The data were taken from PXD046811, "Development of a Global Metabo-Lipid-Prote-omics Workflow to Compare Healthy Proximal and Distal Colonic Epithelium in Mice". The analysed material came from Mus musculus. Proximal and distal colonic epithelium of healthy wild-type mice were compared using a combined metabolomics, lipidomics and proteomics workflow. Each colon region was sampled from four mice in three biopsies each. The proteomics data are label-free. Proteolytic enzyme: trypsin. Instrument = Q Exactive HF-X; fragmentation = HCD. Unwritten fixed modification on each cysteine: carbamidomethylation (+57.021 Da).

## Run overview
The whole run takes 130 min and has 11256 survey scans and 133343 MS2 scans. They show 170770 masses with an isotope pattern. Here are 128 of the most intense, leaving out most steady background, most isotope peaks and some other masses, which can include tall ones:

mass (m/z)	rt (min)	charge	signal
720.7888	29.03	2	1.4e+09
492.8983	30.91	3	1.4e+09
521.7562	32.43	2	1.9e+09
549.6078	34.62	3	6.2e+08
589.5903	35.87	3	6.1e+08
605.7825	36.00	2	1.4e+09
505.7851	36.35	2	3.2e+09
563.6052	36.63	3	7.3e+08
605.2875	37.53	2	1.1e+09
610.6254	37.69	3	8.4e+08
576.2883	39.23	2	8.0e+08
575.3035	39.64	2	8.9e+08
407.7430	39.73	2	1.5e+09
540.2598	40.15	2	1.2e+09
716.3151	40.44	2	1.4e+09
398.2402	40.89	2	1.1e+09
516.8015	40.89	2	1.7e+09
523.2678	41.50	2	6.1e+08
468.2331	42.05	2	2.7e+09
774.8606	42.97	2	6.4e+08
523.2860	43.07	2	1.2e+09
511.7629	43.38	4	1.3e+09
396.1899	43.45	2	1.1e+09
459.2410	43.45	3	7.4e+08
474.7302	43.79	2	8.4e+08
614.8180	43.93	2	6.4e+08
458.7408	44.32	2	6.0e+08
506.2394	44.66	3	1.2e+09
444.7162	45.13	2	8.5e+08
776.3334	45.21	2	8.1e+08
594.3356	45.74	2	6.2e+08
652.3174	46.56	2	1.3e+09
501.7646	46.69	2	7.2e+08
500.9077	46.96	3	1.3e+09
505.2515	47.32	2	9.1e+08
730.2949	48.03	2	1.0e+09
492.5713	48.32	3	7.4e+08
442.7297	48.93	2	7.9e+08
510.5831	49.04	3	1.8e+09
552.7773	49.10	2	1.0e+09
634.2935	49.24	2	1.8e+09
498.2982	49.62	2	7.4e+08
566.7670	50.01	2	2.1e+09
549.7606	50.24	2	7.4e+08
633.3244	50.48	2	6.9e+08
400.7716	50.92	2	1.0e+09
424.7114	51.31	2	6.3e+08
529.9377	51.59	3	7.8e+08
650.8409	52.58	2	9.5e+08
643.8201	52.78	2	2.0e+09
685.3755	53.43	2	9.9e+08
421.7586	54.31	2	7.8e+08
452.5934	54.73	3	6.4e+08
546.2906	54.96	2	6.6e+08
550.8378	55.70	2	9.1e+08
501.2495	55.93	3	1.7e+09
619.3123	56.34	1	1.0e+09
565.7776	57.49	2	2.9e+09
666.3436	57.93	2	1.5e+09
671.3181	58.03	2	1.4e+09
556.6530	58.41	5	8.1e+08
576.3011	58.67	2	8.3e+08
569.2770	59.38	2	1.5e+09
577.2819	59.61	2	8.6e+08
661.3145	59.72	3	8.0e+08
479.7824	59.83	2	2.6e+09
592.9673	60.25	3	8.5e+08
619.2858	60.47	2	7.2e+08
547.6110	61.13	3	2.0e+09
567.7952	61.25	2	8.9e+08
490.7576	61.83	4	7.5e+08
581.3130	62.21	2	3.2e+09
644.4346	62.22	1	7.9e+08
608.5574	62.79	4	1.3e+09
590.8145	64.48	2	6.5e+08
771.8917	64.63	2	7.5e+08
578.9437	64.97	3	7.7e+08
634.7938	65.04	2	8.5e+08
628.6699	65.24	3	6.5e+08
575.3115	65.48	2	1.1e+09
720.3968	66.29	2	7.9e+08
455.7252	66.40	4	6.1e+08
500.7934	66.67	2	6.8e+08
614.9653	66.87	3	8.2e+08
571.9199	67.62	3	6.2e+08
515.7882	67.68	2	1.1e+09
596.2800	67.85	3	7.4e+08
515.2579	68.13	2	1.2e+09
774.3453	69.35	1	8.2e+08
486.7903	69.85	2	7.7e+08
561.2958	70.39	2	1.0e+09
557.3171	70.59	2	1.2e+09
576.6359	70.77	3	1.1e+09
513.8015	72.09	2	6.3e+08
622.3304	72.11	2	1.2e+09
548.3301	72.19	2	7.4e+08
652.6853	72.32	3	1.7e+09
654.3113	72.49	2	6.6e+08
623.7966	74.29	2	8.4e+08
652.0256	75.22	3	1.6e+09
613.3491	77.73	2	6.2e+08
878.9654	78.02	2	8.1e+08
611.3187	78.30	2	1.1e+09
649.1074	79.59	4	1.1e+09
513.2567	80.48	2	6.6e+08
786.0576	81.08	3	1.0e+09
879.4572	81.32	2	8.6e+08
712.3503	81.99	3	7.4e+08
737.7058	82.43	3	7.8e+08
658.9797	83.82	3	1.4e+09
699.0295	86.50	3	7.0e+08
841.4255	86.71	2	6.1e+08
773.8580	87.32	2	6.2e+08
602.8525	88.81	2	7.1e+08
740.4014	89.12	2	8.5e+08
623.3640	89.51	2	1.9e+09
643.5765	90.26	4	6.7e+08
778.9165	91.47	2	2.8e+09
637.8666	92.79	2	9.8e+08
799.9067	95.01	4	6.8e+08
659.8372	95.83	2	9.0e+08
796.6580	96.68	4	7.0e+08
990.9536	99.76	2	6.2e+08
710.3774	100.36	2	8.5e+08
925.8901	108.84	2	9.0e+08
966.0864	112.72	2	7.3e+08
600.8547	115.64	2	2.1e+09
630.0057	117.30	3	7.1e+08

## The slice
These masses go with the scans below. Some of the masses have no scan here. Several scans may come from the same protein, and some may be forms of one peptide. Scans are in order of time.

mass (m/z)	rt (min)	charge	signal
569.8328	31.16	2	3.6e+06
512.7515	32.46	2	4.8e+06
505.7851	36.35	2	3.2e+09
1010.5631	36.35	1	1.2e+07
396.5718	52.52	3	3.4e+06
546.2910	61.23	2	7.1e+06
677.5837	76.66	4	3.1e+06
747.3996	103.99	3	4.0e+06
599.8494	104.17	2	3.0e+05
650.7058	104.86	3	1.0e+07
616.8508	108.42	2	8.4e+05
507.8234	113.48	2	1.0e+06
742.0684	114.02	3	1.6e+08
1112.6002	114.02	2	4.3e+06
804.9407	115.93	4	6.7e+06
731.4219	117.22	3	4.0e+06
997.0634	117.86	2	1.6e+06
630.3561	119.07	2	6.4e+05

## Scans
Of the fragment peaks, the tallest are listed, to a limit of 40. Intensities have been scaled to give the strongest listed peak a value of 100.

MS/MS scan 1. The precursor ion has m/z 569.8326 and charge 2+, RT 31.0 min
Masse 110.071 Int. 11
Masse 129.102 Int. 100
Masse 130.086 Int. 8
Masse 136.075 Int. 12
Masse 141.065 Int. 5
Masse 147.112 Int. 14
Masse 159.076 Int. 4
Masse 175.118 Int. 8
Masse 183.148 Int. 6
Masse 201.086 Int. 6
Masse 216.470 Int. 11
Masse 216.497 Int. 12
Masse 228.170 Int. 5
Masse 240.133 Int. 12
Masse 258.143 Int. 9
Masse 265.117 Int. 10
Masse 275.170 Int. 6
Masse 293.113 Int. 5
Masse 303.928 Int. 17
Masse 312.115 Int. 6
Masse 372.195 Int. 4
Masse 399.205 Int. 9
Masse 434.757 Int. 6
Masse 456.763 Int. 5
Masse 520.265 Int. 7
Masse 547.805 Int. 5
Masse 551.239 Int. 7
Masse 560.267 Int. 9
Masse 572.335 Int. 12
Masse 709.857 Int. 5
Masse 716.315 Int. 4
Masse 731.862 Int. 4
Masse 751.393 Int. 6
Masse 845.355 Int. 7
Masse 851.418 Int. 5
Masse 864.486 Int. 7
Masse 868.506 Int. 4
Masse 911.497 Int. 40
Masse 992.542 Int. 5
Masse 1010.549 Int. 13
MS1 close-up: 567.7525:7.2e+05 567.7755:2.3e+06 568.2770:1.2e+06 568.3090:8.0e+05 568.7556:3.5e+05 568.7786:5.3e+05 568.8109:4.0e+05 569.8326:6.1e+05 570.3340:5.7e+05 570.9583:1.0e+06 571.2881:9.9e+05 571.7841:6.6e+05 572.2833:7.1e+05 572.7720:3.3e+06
Fragment annotation: {"129.102": "y_1-H2O", "911.497": "y_9", "147.112": "y_1", "1010.549": "y_10", "572.335": "y_5", "258.143": "y_2-NH3", "130.086": "y_1-NH3", "864.486": "b_9", "275.170": "y_2", "751.393": "b_8", "228.170": "b_2", "992.542": "b_10"}
Interpretation: KVGPANPSLQK
Chance of being right: 99%
From: Carbonic anhydrase 1 (Ca1, P13634)

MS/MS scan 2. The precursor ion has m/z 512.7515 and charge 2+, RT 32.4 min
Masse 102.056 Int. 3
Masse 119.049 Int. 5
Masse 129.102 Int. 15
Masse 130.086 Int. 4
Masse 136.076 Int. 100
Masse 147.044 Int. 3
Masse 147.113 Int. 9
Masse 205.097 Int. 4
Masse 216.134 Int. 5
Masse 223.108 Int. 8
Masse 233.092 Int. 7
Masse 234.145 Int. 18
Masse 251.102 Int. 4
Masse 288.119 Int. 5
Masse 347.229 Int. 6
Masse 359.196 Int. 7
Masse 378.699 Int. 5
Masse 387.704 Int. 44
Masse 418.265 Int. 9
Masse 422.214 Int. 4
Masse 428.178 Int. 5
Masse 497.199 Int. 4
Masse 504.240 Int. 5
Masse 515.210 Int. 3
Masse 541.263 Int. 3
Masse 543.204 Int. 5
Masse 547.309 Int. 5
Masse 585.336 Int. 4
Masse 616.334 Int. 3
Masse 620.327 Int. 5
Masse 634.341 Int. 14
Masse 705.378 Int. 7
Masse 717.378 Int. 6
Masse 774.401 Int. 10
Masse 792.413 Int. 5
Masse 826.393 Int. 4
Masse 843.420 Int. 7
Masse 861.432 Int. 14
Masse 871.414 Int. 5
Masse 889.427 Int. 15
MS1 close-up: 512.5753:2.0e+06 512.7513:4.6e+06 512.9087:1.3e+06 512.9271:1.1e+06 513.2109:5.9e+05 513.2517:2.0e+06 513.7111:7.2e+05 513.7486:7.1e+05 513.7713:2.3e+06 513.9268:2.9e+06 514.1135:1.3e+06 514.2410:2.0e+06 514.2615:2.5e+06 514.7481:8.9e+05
Fragment annotation: {"136.076": "immonium Y", "387.704": "y_8++", "234.145": "y_2", "129.102": "y_1-H2O", "634.341": "y_6", "861.432": "y_9", "774.401": "y_8", "147.113": "y_1", "418.265": "y_4", "223.108": "a_2", "705.378": "y_7", "233.092": "b_2-H2O", "843.420": "y_9-H2O", "347.229": "y_3", "216.134": "y_2-H2O", "504.240": "precursor-NH3++", "547.309": "y_5", "288.119": "internal ASE", "378.699": "y_8-H2O++", "130.086": "y_1-NH3", "251.102": "b_2", "422.214": "y_9-H2O++", "102.056": "immonium E", "616.334": "y_6-H2O"}
Interpretation: YSS[-18.0106]ASEAISK
Chance of being right: 65%
Close rivals: YS[-18.0106]SASEAISK - 25%
From: Carbonic anhydrase 1 (Ca1, P13634)

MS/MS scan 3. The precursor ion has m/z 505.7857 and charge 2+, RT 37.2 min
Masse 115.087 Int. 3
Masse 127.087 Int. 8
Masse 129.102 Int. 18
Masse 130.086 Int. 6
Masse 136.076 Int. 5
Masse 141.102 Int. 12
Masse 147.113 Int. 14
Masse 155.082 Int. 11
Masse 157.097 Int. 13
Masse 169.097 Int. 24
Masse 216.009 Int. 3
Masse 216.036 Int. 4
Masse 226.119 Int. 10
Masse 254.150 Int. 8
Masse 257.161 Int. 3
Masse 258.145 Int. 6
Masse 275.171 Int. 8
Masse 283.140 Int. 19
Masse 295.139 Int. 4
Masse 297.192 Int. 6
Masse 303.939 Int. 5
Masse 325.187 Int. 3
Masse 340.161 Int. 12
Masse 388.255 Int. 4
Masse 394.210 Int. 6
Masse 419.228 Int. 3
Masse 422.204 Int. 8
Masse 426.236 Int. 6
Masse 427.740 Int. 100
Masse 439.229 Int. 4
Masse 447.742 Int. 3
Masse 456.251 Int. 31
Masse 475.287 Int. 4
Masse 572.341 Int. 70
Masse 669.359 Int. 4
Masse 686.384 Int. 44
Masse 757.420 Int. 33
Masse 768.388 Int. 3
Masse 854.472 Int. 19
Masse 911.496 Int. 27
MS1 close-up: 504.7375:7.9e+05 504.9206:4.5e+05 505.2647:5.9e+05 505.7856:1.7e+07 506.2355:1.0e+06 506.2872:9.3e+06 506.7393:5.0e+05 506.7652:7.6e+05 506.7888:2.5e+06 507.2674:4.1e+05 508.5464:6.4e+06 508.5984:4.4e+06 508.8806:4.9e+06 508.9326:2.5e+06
Relative to scan 1, the neutral mass is about 128.09 Da lighter. The peaks in common include that scan's y_1, y_2, y_5 and y_9.
Fragment annotation: {"427.740": "y_8++", "572.341": "y_5", "686.384": "y_6", "757.420": "y_7", "456.251": "y_9++", "911.496": "y_9", "169.097": "internal PA", "283.140": "internal PAN", "854.472": "y_8", "129.102": "a_2", "147.113": "y_1", "157.097": "b_2", "141.102": "internal PA-CO", "340.161": "internal GPAN", "155.082": "internal GP", "226.119": "internal GPA", "127.087": "internal GP-CO", "275.171": "y_2", "254.150": "b_3", "422.204": "b_5-NH3", "297.192": "a_4", "426.236": "internal PSLQ", "130.086": "y_1-NH3", "258.145": "y_2-NH3", "439.229": "b_5", "388.255": "y_3", "475.287": "y_4", "669.359": "y_6-NH3", "419.228": "y_8-NH3++", "325.187": "b_4", "257.161": "y_2-H2O", "447.742": "y_9-NH3++"}
Interpretation: VGPANPSLQK
Chance of being right: 99%
From: Carbonic anhydrase 1 (Ca1, P13634)

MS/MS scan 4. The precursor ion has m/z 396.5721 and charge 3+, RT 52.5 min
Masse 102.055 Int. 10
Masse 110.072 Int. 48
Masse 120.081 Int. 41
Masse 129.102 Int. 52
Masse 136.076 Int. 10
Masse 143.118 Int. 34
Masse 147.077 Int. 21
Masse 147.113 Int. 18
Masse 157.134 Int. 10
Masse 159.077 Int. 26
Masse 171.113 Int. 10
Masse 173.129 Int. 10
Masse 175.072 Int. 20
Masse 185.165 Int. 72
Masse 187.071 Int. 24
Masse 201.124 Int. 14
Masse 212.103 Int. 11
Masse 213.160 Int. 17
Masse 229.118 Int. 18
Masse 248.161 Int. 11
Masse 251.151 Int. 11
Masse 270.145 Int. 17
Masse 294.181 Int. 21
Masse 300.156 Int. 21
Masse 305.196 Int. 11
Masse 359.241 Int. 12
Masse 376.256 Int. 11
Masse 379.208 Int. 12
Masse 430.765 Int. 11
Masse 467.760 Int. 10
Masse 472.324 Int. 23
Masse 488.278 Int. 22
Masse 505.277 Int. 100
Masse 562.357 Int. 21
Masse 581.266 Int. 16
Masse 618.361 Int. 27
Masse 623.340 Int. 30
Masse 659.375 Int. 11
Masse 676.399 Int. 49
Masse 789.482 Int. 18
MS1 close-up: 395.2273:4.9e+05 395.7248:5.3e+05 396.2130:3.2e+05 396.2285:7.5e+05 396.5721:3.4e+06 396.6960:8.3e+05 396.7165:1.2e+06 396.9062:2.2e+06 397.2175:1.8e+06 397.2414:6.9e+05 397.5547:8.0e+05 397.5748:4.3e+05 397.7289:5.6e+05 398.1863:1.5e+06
Fragment annotation: {"185.165": "a_2", "129.102": "y_1-H2O", "676.399": "y_6", "488.278": "y_9++", "562.357": "y_5", "300.156": "internal LDA", "789.482": "y_7", "147.113": "y_1", "213.160": "b_2", "376.256": "y_3", "248.161": "y_2", "430.765": "y_8++", "659.375": "y_6-NH3"}
Interpretation: VLDALNSVKTK
Chance of being right: 99%
From: Carbonic anhydrase 1 (Ca1, P13634)

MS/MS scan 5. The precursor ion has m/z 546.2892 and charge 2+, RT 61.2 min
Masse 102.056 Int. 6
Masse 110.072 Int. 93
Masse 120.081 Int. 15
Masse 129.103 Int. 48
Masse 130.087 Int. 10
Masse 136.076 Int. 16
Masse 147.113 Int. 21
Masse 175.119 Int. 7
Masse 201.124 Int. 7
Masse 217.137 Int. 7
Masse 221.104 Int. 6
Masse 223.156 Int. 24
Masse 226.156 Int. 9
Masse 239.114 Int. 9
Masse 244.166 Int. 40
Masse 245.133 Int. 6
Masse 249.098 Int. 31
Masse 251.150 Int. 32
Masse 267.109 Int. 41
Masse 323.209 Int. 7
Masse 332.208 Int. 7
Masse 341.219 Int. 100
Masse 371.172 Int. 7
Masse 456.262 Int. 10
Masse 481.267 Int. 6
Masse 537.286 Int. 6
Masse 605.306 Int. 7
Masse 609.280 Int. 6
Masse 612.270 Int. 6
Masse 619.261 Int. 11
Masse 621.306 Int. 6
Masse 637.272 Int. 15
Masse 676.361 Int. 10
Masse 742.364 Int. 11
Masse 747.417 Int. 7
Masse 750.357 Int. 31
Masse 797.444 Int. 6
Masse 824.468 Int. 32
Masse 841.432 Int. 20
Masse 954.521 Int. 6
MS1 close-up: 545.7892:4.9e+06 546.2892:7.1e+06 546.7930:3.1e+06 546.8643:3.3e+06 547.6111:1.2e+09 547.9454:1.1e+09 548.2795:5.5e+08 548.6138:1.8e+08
Fragment annotation: {"110.072": "immonium H", "129.103": "y_1-H2O", "251.150": "b_2", "223.156": "a_2", "147.113": "y_1", "841.432": "y_7", "742.364": "y_6", "130.087": "y_1-NH3", "605.306": "y_5", "332.208": "b_3-H2O", "201.124": "y_2-NH3", "954.521": "y_8", "537.286": "precursor-H2O++"}
Interpretation: HLVHWNSAK
Chance of being right: 99%
From: Carbonic anhydrase 1 (Ca1, P13634)

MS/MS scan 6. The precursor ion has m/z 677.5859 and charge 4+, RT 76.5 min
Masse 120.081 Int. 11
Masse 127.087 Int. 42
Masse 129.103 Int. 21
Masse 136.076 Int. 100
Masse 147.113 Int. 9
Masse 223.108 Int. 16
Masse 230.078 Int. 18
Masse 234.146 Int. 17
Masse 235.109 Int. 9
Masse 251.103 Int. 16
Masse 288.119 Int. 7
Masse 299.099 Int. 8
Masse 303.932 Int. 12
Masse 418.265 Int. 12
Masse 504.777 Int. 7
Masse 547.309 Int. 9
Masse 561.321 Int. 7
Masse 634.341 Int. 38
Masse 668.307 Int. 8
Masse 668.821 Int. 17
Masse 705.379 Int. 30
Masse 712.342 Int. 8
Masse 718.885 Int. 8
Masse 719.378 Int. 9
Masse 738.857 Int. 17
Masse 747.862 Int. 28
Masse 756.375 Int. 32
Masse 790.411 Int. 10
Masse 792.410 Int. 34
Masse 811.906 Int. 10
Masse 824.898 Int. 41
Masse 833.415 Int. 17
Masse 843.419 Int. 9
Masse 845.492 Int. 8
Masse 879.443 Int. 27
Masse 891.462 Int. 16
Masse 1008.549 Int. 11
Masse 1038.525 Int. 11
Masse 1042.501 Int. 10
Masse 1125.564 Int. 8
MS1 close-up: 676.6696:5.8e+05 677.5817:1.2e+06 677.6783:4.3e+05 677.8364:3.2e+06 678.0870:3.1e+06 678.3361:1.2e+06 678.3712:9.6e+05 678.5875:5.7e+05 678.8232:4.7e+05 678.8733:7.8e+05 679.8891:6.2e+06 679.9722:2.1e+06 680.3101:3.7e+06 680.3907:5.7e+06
Fragment annotation: {"136.076": "immonium Y", "824.898": "b_14-NH3++", "634.341": "y_6", "792.410": "y_8", "705.379": "y_7", "747.862": "b_13++", "879.443": "y_9", "129.103": "y_1-H2O", "668.821": "b_11++", "738.857": "b_13-H2O++", "234.146": "y_2", "833.415": "b_14++", "223.108": "a_2", "251.103": "b_2", "418.265": "y_4", "1042.501": "y_10", "547.309": "y_5", "147.113": "y_1", "712.342": "b_12++", "288.119": "internal ASE"}
Interpretation: YSGELHLVHWNSAK[+43.0058]YSSASEAISK
Chance of being right: 90%
From: Carbonic anhydrase 1 (Ca1, P13634)

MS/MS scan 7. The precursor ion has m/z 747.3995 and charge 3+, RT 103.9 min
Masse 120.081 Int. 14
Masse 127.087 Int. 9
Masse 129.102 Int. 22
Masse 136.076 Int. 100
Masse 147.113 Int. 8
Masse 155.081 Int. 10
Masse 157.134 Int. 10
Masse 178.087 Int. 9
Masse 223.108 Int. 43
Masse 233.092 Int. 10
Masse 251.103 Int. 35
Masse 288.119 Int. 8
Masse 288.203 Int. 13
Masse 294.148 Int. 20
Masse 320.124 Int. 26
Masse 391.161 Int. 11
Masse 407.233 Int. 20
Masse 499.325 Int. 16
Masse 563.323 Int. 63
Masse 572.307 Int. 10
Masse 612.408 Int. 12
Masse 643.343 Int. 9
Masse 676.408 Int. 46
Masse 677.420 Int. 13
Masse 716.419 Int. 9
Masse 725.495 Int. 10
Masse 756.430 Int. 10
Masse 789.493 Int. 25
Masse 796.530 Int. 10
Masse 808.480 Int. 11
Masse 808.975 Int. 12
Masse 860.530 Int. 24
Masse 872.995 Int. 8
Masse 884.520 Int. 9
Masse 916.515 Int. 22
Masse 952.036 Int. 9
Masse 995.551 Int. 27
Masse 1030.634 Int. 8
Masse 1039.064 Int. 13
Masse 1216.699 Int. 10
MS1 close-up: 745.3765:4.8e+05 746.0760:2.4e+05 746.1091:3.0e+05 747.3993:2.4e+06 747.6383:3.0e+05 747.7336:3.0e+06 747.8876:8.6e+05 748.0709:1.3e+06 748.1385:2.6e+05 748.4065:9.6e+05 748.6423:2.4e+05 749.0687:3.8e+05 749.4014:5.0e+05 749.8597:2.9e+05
Fragment annotation: {"136.076": "immonium Y", "563.323": "y_5", "676.408": "y_6", "223.108": "a_2", "251.103": "b_2", "995.551": "y_20++", "320.124": "b_3-H2O", "789.493": "y_7", "860.530": "y_8", "916.515": "y_18++", "129.102": "y_1-H2O", "407.233": "y_3", "294.148": "y_2", "499.325": "y_5-CH4SO", "1039.064": "y_21++", "612.408": "y_6-CH4SO", "808.975": "y_16++ M+1", "391.161": "b_4-H2O", "808.480": "y_16++", "725.495": "y_7-CH4SO", "796.530": "y_8-CH4SO", "233.092": "b_2-H2O", "1216.699": "y_12", "952.036": "y_19++", "716.419": "y_14++", "884.520": "y_18-CH4SO++", "288.119": "internal ASE", "1030.634": "y_10", "872.995": "y_17++", "147.113": "y_1"}
Interpretation: YSSASEAISKADGLAILGVLM[+15.9949]K
Chance of being right: 99%
From: Carbonic anhydrase 1 (Ca1, P13634)

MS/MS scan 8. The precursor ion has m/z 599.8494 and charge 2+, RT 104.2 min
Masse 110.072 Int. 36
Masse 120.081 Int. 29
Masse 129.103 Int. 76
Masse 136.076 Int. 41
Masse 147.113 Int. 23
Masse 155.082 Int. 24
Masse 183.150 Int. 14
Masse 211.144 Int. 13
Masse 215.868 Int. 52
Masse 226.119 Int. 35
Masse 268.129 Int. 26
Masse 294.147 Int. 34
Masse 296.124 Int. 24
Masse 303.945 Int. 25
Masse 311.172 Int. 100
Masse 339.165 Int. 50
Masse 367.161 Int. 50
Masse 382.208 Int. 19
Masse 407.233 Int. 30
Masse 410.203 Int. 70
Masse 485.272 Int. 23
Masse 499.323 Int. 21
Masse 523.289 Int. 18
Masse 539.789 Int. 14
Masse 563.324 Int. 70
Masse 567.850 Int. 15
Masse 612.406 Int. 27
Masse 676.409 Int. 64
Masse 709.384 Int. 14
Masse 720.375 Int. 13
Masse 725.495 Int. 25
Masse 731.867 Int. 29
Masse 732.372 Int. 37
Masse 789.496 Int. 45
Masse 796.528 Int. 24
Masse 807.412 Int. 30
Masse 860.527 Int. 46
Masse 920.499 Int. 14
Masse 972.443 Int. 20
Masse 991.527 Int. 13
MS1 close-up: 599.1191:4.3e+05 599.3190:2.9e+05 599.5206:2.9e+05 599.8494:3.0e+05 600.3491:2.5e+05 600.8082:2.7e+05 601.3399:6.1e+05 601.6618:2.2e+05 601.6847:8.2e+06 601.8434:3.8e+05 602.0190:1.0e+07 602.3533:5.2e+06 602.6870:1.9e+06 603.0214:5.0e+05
Against scan 7, the neutral mass is about 1041.49 Da lighter. Shared peaks include scan 7's y_1, y_2, y_3, y_5, y_6, y_7 and y_8.
Fragment annotation: {"311.172": "a_4", "129.103": "y_1-H2O", "410.203": "b_5", "563.324": "y_5", "676.409": "y_6", "339.165": "b_4", "860.527": "y_8", "789.496": "y_7", "294.147": "y_2", "407.233": "y_3", "612.406": "y_6-CH4SO", "268.129": "internal D[-18.0106]GL", "725.495": "y_7-CH4SO", "796.528": "y_8-CH4SO", "147.113": "y_1", "499.323": "y_5-CH4SO", "382.208": "a_5", "523.289": "b_6", "567.850": "precursor-CH4SO++"}
Interpretation: AD[-18.0106]GLAILGVLM[+15.9949]K
Chance of being right: 85%
From: Carbonic anhydrase 1 (Ca1, P13634)

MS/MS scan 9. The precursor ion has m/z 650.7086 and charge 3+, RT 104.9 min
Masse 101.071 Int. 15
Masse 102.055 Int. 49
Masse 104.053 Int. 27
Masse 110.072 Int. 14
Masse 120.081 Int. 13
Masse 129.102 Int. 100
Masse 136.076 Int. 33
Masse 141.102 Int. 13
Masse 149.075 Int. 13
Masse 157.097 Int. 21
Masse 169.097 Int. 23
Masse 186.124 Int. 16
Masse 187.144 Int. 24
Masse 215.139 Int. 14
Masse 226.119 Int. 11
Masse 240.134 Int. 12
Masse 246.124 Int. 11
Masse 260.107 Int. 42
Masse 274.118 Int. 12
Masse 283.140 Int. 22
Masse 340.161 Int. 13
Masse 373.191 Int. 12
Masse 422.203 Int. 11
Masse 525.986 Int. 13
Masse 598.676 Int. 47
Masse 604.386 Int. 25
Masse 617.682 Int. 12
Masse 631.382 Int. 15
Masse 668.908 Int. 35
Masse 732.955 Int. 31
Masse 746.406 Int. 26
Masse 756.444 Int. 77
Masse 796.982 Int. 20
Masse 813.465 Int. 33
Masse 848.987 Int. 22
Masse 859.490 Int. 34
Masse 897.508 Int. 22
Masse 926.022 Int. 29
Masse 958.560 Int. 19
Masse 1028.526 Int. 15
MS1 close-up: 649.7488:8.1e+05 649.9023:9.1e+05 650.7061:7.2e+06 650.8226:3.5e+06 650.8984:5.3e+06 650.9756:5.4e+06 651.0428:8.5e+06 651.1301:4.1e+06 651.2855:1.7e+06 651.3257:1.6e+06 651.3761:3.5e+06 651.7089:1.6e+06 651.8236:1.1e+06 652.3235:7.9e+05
Against scan 3, this peptide measures about 939.55 Da heavier. The peaks in common include that scan's b_2. Moved by the same mass, divided by the ion's charge: that scan's y_8++ to 897.508 (y_17++ here), y_9++ to 926.022 (y_18++ here).
Fragment annotation: {"129.102": "a_2", "756.444": "y_14++", "598.676": "y_17+++", "859.490": "y_8", "813.465": "y_15++", "926.022": "y_18++", "746.406": "y_7", "169.097": "internal PA", "897.508": "y_17++", "283.140": "internal PAN", "848.987": "y_16++", "157.097": "b_2", "958.560": "y_9", "101.071": "immonium Q", "631.382": "y_6", "340.161": "internal GPAN", "141.102": "internal PA-CO", "617.682": "y_18+++", "422.203": "b_5-NH3", "226.119": "internal GPA"}
Interpretation: VGPANPSLQKVLDALNSVK
Chance of being right: 99%
From: Carbonic anhydrase 1 (Ca1, P13634)

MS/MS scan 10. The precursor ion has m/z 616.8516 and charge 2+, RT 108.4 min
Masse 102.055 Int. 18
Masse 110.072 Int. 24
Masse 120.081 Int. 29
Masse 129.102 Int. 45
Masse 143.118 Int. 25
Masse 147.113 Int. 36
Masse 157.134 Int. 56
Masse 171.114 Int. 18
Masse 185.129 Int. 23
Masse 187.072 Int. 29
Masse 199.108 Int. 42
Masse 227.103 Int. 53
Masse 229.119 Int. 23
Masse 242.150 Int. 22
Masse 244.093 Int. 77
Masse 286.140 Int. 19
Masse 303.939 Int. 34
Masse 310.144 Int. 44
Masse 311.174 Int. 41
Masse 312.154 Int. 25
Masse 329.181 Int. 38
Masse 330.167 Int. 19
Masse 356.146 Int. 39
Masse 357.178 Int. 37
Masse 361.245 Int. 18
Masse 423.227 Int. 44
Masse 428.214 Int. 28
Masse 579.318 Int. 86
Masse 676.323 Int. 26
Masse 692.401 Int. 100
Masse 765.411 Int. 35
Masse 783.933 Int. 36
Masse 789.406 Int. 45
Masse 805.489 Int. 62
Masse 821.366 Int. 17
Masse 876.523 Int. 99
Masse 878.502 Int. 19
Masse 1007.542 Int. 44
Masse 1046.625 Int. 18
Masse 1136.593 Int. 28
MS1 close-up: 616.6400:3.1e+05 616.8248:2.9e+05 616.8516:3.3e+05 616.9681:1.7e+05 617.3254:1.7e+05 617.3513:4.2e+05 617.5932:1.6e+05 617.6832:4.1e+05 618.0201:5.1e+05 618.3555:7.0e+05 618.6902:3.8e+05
Fragment annotation: {"692.401": "y_6", "876.523": "y_8", "579.318": "y_5", "244.093": "b_3", "805.489": "y_7", "157.134": "internal LA-CO", "129.102": "y_1-H2O", "423.227": "y_3", "310.144": "y_2", "329.181": "a_4", "357.178": "b_4", "147.113": "y_1", "187.072": "b_2", "428.214": "b_5", "143.118": "internal GL-CO", "185.129": "internal LA", "242.150": "internal GLA", "286.140": "internal DGL", "171.114": "internal GL", "1046.625": "y_10"}
Interpretation: ADGLAILGVLM[+31.9898]K
Chance of being right: 90%
From: Carbonic anhydrase 1 (Ca1, P13634)

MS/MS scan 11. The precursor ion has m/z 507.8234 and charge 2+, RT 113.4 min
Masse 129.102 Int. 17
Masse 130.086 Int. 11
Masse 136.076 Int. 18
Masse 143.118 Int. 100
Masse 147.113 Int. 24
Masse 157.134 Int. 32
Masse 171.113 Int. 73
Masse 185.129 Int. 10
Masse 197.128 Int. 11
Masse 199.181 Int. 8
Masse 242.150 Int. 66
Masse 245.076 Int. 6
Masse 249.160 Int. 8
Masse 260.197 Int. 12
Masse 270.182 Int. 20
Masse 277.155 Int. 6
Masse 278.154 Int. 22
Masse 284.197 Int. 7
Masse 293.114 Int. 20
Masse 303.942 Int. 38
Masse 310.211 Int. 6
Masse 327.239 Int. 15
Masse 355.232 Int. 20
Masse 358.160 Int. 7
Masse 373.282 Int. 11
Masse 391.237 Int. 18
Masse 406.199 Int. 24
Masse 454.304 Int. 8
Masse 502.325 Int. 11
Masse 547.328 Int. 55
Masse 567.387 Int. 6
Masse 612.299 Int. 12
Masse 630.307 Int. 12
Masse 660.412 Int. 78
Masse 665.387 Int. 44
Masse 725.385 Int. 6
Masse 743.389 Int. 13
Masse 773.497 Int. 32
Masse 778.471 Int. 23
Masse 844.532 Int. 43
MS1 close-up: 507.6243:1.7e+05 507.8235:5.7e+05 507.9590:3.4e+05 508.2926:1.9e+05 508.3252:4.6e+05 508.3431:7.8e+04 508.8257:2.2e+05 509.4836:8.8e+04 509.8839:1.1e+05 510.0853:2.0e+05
Fragment annotation: {"143.118": "a_2", "660.412": "y_6", "171.113": "b_2", "242.150": "b_3", "547.328": "y_5", "844.532": "y_8", "773.497": "y_7", "157.134": "internal LA-CO", "147.113": "y_1", "278.154": "y_2", "355.232": "b_4", "270.182": "internal LGV", "391.237": "y_3", "129.102": "y_1-H2O", "327.239": "a_4", "130.086": "y_1-NH3", "185.129": "internal LA", "284.197": "internal ILG"}
Interpretation: GLAILGVLMK
Chance of being right: 99%
From: Carbonic anhydrase 1 (Ca1, P13634)

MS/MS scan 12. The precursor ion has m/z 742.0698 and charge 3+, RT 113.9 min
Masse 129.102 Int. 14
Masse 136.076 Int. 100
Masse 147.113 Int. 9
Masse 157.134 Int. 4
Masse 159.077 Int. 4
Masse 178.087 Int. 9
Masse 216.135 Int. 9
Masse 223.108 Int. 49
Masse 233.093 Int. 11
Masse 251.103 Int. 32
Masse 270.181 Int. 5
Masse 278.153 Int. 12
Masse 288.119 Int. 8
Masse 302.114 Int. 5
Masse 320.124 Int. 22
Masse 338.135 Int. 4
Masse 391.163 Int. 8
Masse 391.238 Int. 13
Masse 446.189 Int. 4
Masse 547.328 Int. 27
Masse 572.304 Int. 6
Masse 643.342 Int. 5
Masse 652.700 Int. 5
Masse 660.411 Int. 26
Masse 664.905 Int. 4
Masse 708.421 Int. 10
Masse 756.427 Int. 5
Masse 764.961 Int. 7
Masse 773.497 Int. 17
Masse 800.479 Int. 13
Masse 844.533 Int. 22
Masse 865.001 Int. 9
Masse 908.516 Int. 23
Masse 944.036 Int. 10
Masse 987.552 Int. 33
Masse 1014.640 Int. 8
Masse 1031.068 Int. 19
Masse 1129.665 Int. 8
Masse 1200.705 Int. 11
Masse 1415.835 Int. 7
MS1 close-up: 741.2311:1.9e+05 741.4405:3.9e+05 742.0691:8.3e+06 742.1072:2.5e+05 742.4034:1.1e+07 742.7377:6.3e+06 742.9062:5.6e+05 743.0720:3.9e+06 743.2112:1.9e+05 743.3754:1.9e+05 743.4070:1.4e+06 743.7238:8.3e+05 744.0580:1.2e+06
Compared with scan 7, the neutral mass is about 15.99 Da lighter. Shared peaks include scan 7's b_2 and y_1. Moved by the same mass: scan 7's y_2 to 278.153, y_3 to 391.238, y_5 to 547.328, y_6 to 660.411, y_7 to 773.497.
Fragment annotation: {"136.076": "immonium Y", "223.108": "a_2", "987.552": "y_20++", "251.103": "b_2", "547.328": "y_5", "660.411": "y_6", "908.516": "y_18++", "320.124": "b_3-H2O", "844.533": "y_8", "1031.068": "y_21++", "773.497": "y_7", "129.102": "y_1-H2O", "391.238": "y_3", "800.479": "y_16++", "278.153": "y_2", "1200.705": "y_12", "233.093": "b_2-H2O", "944.036": "y_19++", "708.421": "y_14++", "147.113": "y_1", "216.135": "internal SK", "865.001": "y_17++", "288.119": "internal ASE", "391.163": "b_4-H2O", "1014.640": "y_10", "1129.665": "y_11", "764.961": "y_15++", "1415.835": "y_14", "270.181": "internal LGV", "338.135": "b_3", "664.905": "y_13++", "159.077": "internal SA"}
Interpretation: YSSASEAISKADGLAILGVLMK
Chance of being right: 99%
From: Carbonic anhydrase 1 (Ca1, P13634)

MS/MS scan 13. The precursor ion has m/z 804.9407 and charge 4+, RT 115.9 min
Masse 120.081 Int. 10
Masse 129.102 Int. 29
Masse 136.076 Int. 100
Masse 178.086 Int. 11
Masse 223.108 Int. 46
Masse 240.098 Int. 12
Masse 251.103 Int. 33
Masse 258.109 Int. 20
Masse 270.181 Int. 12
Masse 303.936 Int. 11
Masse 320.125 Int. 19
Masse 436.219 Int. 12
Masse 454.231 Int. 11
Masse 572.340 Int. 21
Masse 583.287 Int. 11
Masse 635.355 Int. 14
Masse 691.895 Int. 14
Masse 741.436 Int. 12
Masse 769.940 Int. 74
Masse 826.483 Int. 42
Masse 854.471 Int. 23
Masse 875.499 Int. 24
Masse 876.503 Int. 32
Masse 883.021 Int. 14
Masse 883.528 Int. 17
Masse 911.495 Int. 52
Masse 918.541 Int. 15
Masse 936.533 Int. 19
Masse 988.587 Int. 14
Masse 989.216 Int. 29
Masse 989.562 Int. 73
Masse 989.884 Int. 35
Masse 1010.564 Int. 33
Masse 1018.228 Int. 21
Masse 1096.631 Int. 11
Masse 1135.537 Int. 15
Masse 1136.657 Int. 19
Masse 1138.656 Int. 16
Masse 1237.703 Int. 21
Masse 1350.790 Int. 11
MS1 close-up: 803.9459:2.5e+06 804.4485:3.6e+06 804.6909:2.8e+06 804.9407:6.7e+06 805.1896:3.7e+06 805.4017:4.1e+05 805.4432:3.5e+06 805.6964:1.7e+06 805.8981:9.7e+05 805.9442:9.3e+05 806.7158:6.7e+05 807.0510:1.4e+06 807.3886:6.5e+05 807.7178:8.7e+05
Fragment annotation: {"136.076": "immonium Y", "769.940": "y_15++", "911.495": "y_9", "223.108": "a_2", "826.483": "y_16++", "1010.564": "y_10", "251.103": "b_2", "989.216": "y_30+++", "129.102": "y_1-H2O", "854.471": "y_8", "1018.228": "y_31+++", "572.340": "y_5", "936.533": "y_28+++", "320.125": "b_3-H2O", "883.528": "y_17++ M+1", "1138.656": "y_11", "918.541": "y_18++", "883.021": "y_17++", "635.355": "y_12++", "691.895": "y_13++", "741.436": "y_14++", "270.181": "internal LGV", "1096.631": "y_22++"}
Interpretation: YSSASEAISKADGLAILGVLMKVGPANPSLQK with an M+1 precursor
Chance of being right: 99%
From: Carbonic anhydrase 1 (Ca1, P13634)

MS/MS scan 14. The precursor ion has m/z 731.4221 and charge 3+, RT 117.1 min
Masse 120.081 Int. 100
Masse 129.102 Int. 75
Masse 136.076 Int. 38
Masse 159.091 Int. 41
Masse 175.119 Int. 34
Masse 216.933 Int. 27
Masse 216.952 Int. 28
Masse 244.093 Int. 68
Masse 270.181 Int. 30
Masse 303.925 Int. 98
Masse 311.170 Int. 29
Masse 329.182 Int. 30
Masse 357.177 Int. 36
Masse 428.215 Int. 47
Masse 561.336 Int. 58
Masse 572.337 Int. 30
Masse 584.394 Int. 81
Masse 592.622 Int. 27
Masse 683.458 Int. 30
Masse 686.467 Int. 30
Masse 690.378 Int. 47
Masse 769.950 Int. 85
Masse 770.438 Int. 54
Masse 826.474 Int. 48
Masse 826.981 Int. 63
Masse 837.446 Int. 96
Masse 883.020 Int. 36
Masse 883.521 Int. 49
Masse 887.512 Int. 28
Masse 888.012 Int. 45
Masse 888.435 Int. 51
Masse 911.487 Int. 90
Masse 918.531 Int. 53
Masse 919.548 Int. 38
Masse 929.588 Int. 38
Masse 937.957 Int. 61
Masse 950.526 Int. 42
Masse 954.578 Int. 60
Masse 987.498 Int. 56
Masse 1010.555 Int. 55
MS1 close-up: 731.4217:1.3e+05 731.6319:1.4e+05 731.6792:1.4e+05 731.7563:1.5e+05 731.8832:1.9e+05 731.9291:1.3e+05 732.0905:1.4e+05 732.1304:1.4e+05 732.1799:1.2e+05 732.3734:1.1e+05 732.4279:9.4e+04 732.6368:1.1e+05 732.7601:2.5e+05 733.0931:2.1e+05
Against scan 1, this peptide measures about 1053.59 Da heavier. The peaks in common include that scan's y_5, y_9 and y_10.
Fragment annotation: {"837.446": "y_8-NH3", "911.487": "y_9", "769.950": "y_15++", "129.102": "y_1-H2O", "244.093": "b_3", "826.981": "y_16++ M+1", "1010.555": "y_10", "918.531": "y_18++", "883.521": "y_17++ M+1", "826.474": "y_16++", "428.215": "b_5", "950.526": "b_20-H2O++", "357.177": "b_4", "883.020": "y_17++", "329.182": "a_4", "572.337": "y_5", "270.181": "internal LGV"}
Interpretation: ADGLAILGVLMKVGPANPSLQK
Chance of being right: 90%
From: Carbonic anhydrase 1 (Ca1, P13634)

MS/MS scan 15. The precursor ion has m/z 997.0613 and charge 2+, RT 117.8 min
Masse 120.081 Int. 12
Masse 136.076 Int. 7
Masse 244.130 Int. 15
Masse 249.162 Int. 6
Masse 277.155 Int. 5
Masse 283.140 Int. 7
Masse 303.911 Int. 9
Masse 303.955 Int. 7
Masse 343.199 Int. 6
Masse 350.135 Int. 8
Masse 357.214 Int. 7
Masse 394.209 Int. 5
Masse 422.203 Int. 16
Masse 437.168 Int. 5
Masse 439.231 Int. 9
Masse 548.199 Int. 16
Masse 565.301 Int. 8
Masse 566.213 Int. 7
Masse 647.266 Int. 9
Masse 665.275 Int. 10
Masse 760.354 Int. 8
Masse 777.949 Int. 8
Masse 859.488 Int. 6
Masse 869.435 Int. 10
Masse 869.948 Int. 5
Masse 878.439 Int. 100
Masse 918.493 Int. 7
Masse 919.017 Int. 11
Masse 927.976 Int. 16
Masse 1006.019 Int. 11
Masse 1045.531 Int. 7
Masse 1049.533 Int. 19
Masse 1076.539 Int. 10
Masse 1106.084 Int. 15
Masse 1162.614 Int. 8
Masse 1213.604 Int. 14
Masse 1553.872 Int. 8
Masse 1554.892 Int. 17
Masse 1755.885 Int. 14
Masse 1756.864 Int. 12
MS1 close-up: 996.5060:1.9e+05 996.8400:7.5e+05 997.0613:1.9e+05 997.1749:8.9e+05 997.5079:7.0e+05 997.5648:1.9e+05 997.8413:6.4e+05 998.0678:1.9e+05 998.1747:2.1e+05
Fragment annotation: {"1554.892": "y_14", "422.203": "b_5-NH3", "919.017": "y_17++", "439.231": "b_5", "777.949": "y_14++"}
Interpretation: VGPANPSLQKVLDALNSVK[+43.0058]
Chance of being right: 30%
Close rivals: VGPANPSLQK[+43.0058]VLDALNSVK - 10%
From: Carbonic anhydrase 1 (Ca1, P13634), if the peptide is right

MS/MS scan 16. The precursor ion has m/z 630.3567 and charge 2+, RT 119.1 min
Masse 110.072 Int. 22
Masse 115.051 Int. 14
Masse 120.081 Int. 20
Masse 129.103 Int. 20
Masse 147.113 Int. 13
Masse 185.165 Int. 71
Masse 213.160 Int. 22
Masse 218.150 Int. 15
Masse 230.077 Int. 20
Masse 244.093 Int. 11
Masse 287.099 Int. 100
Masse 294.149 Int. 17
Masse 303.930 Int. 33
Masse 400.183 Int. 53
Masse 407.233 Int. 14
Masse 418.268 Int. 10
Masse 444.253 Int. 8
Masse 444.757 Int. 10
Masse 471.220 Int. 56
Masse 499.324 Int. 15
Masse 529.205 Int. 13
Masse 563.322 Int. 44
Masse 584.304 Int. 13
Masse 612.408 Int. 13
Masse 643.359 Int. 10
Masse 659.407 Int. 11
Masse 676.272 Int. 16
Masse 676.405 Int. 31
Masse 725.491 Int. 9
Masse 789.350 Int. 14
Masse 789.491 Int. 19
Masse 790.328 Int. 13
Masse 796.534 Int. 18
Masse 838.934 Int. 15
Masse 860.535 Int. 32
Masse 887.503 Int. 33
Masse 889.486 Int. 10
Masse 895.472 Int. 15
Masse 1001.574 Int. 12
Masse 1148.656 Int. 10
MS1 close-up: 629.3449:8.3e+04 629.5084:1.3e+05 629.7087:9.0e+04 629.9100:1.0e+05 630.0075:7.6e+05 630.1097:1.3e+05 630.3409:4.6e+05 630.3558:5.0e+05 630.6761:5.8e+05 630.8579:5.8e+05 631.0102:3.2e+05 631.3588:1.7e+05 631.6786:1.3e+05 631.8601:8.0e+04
Relative to scan 8, this peptide measures about 61.01 Da heavier. The peaks in common include scan 8's y_1, y_2, y_3, y_5, y_6, y_7 and y_8. Moved by the same mass: that scan's b_4 to 400.183, b_5 to 471.220, b_6 to 584.304.
Fragment annotation: {"287.099": "b_3", "185.165": "internal VL-CO", "471.220": "b_5", "400.183": "b_4", "563.322": "y_5", "860.535": "y_8", "676.405": "y_6", "213.160": "internal VL", "230.077": "b_2", "129.103": "y_1-H2O", "789.491": "y_7", "796.534": "y_8-CH4SO", "294.149": "y_2", "499.324": "y_5-CH4SO", "407.233": "y_3", "115.051": "b_1", "584.304": "b_6", "612.408": "y_6-CH4SO", "147.113": "y_1", "725.491": "y_7-CH4SO"}
Interpretation: [+43.0058]-ADGLAILGVLM[+15.9949]K
Chance of being right: 90%
From: Carbonic anhydrase 1 (Ca1, P13634)

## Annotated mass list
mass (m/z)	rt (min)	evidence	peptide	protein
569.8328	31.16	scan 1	KVGPANPSLQK	Ca1
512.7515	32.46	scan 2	YSS[-18.0106]ASEAISK (site uncertain)	Ca1
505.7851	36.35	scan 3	VGPANPSLQK	Ca1
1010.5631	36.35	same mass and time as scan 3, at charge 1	VGPANPSLQK	Ca1
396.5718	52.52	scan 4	VLDALNSVKTK	Ca1
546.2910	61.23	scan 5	HLVHWNSAK	Ca1
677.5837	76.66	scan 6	YSGELHLVHWNSAK[+43.0058]YSSASEAISK	Ca1
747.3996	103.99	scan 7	YSSASEAISKADGLAILGVLM[+15.9949]K	Ca1
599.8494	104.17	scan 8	AD[-18.0106]GLAILGVLM[+15.9949]K	Ca1
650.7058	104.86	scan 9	VGPANPSLQKVLDALNSVK	Ca1
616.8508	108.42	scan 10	ADGLAILGVLM[+31.9898]K	Ca1
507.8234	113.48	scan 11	GLAILGVLMK	Ca1
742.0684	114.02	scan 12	YSSASEAISKADGLAILGVLMK	Ca1
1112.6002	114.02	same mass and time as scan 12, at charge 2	YSSASEAISKADGLAILGVLMK	Ca1
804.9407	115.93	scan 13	YSSASEAISKADGLAILGVLMKVGPANPSLQK with an M+1 precursor	Ca1
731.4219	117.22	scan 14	ADGLAILGVLMKVGPANPSLQK	Ca1
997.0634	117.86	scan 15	VGPANPSLQKVLDALNSVK[+43.0058] (only a guess)	Ca1, if the peptide is right
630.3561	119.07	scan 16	[+43.0058]-ADGLAILGVLM[+15.9949]K	Ca1

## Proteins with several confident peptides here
- Scans 1, 2, 3, 4, 5, 6, 7, 8, 9, 10, 11, 12, 13, 14 and 16: 12 peptides of Carbonic anhydrase 1 (Ca1, P13634). These scans cover residues 115-171 of its 261 residues. Scan 15 may belong here too.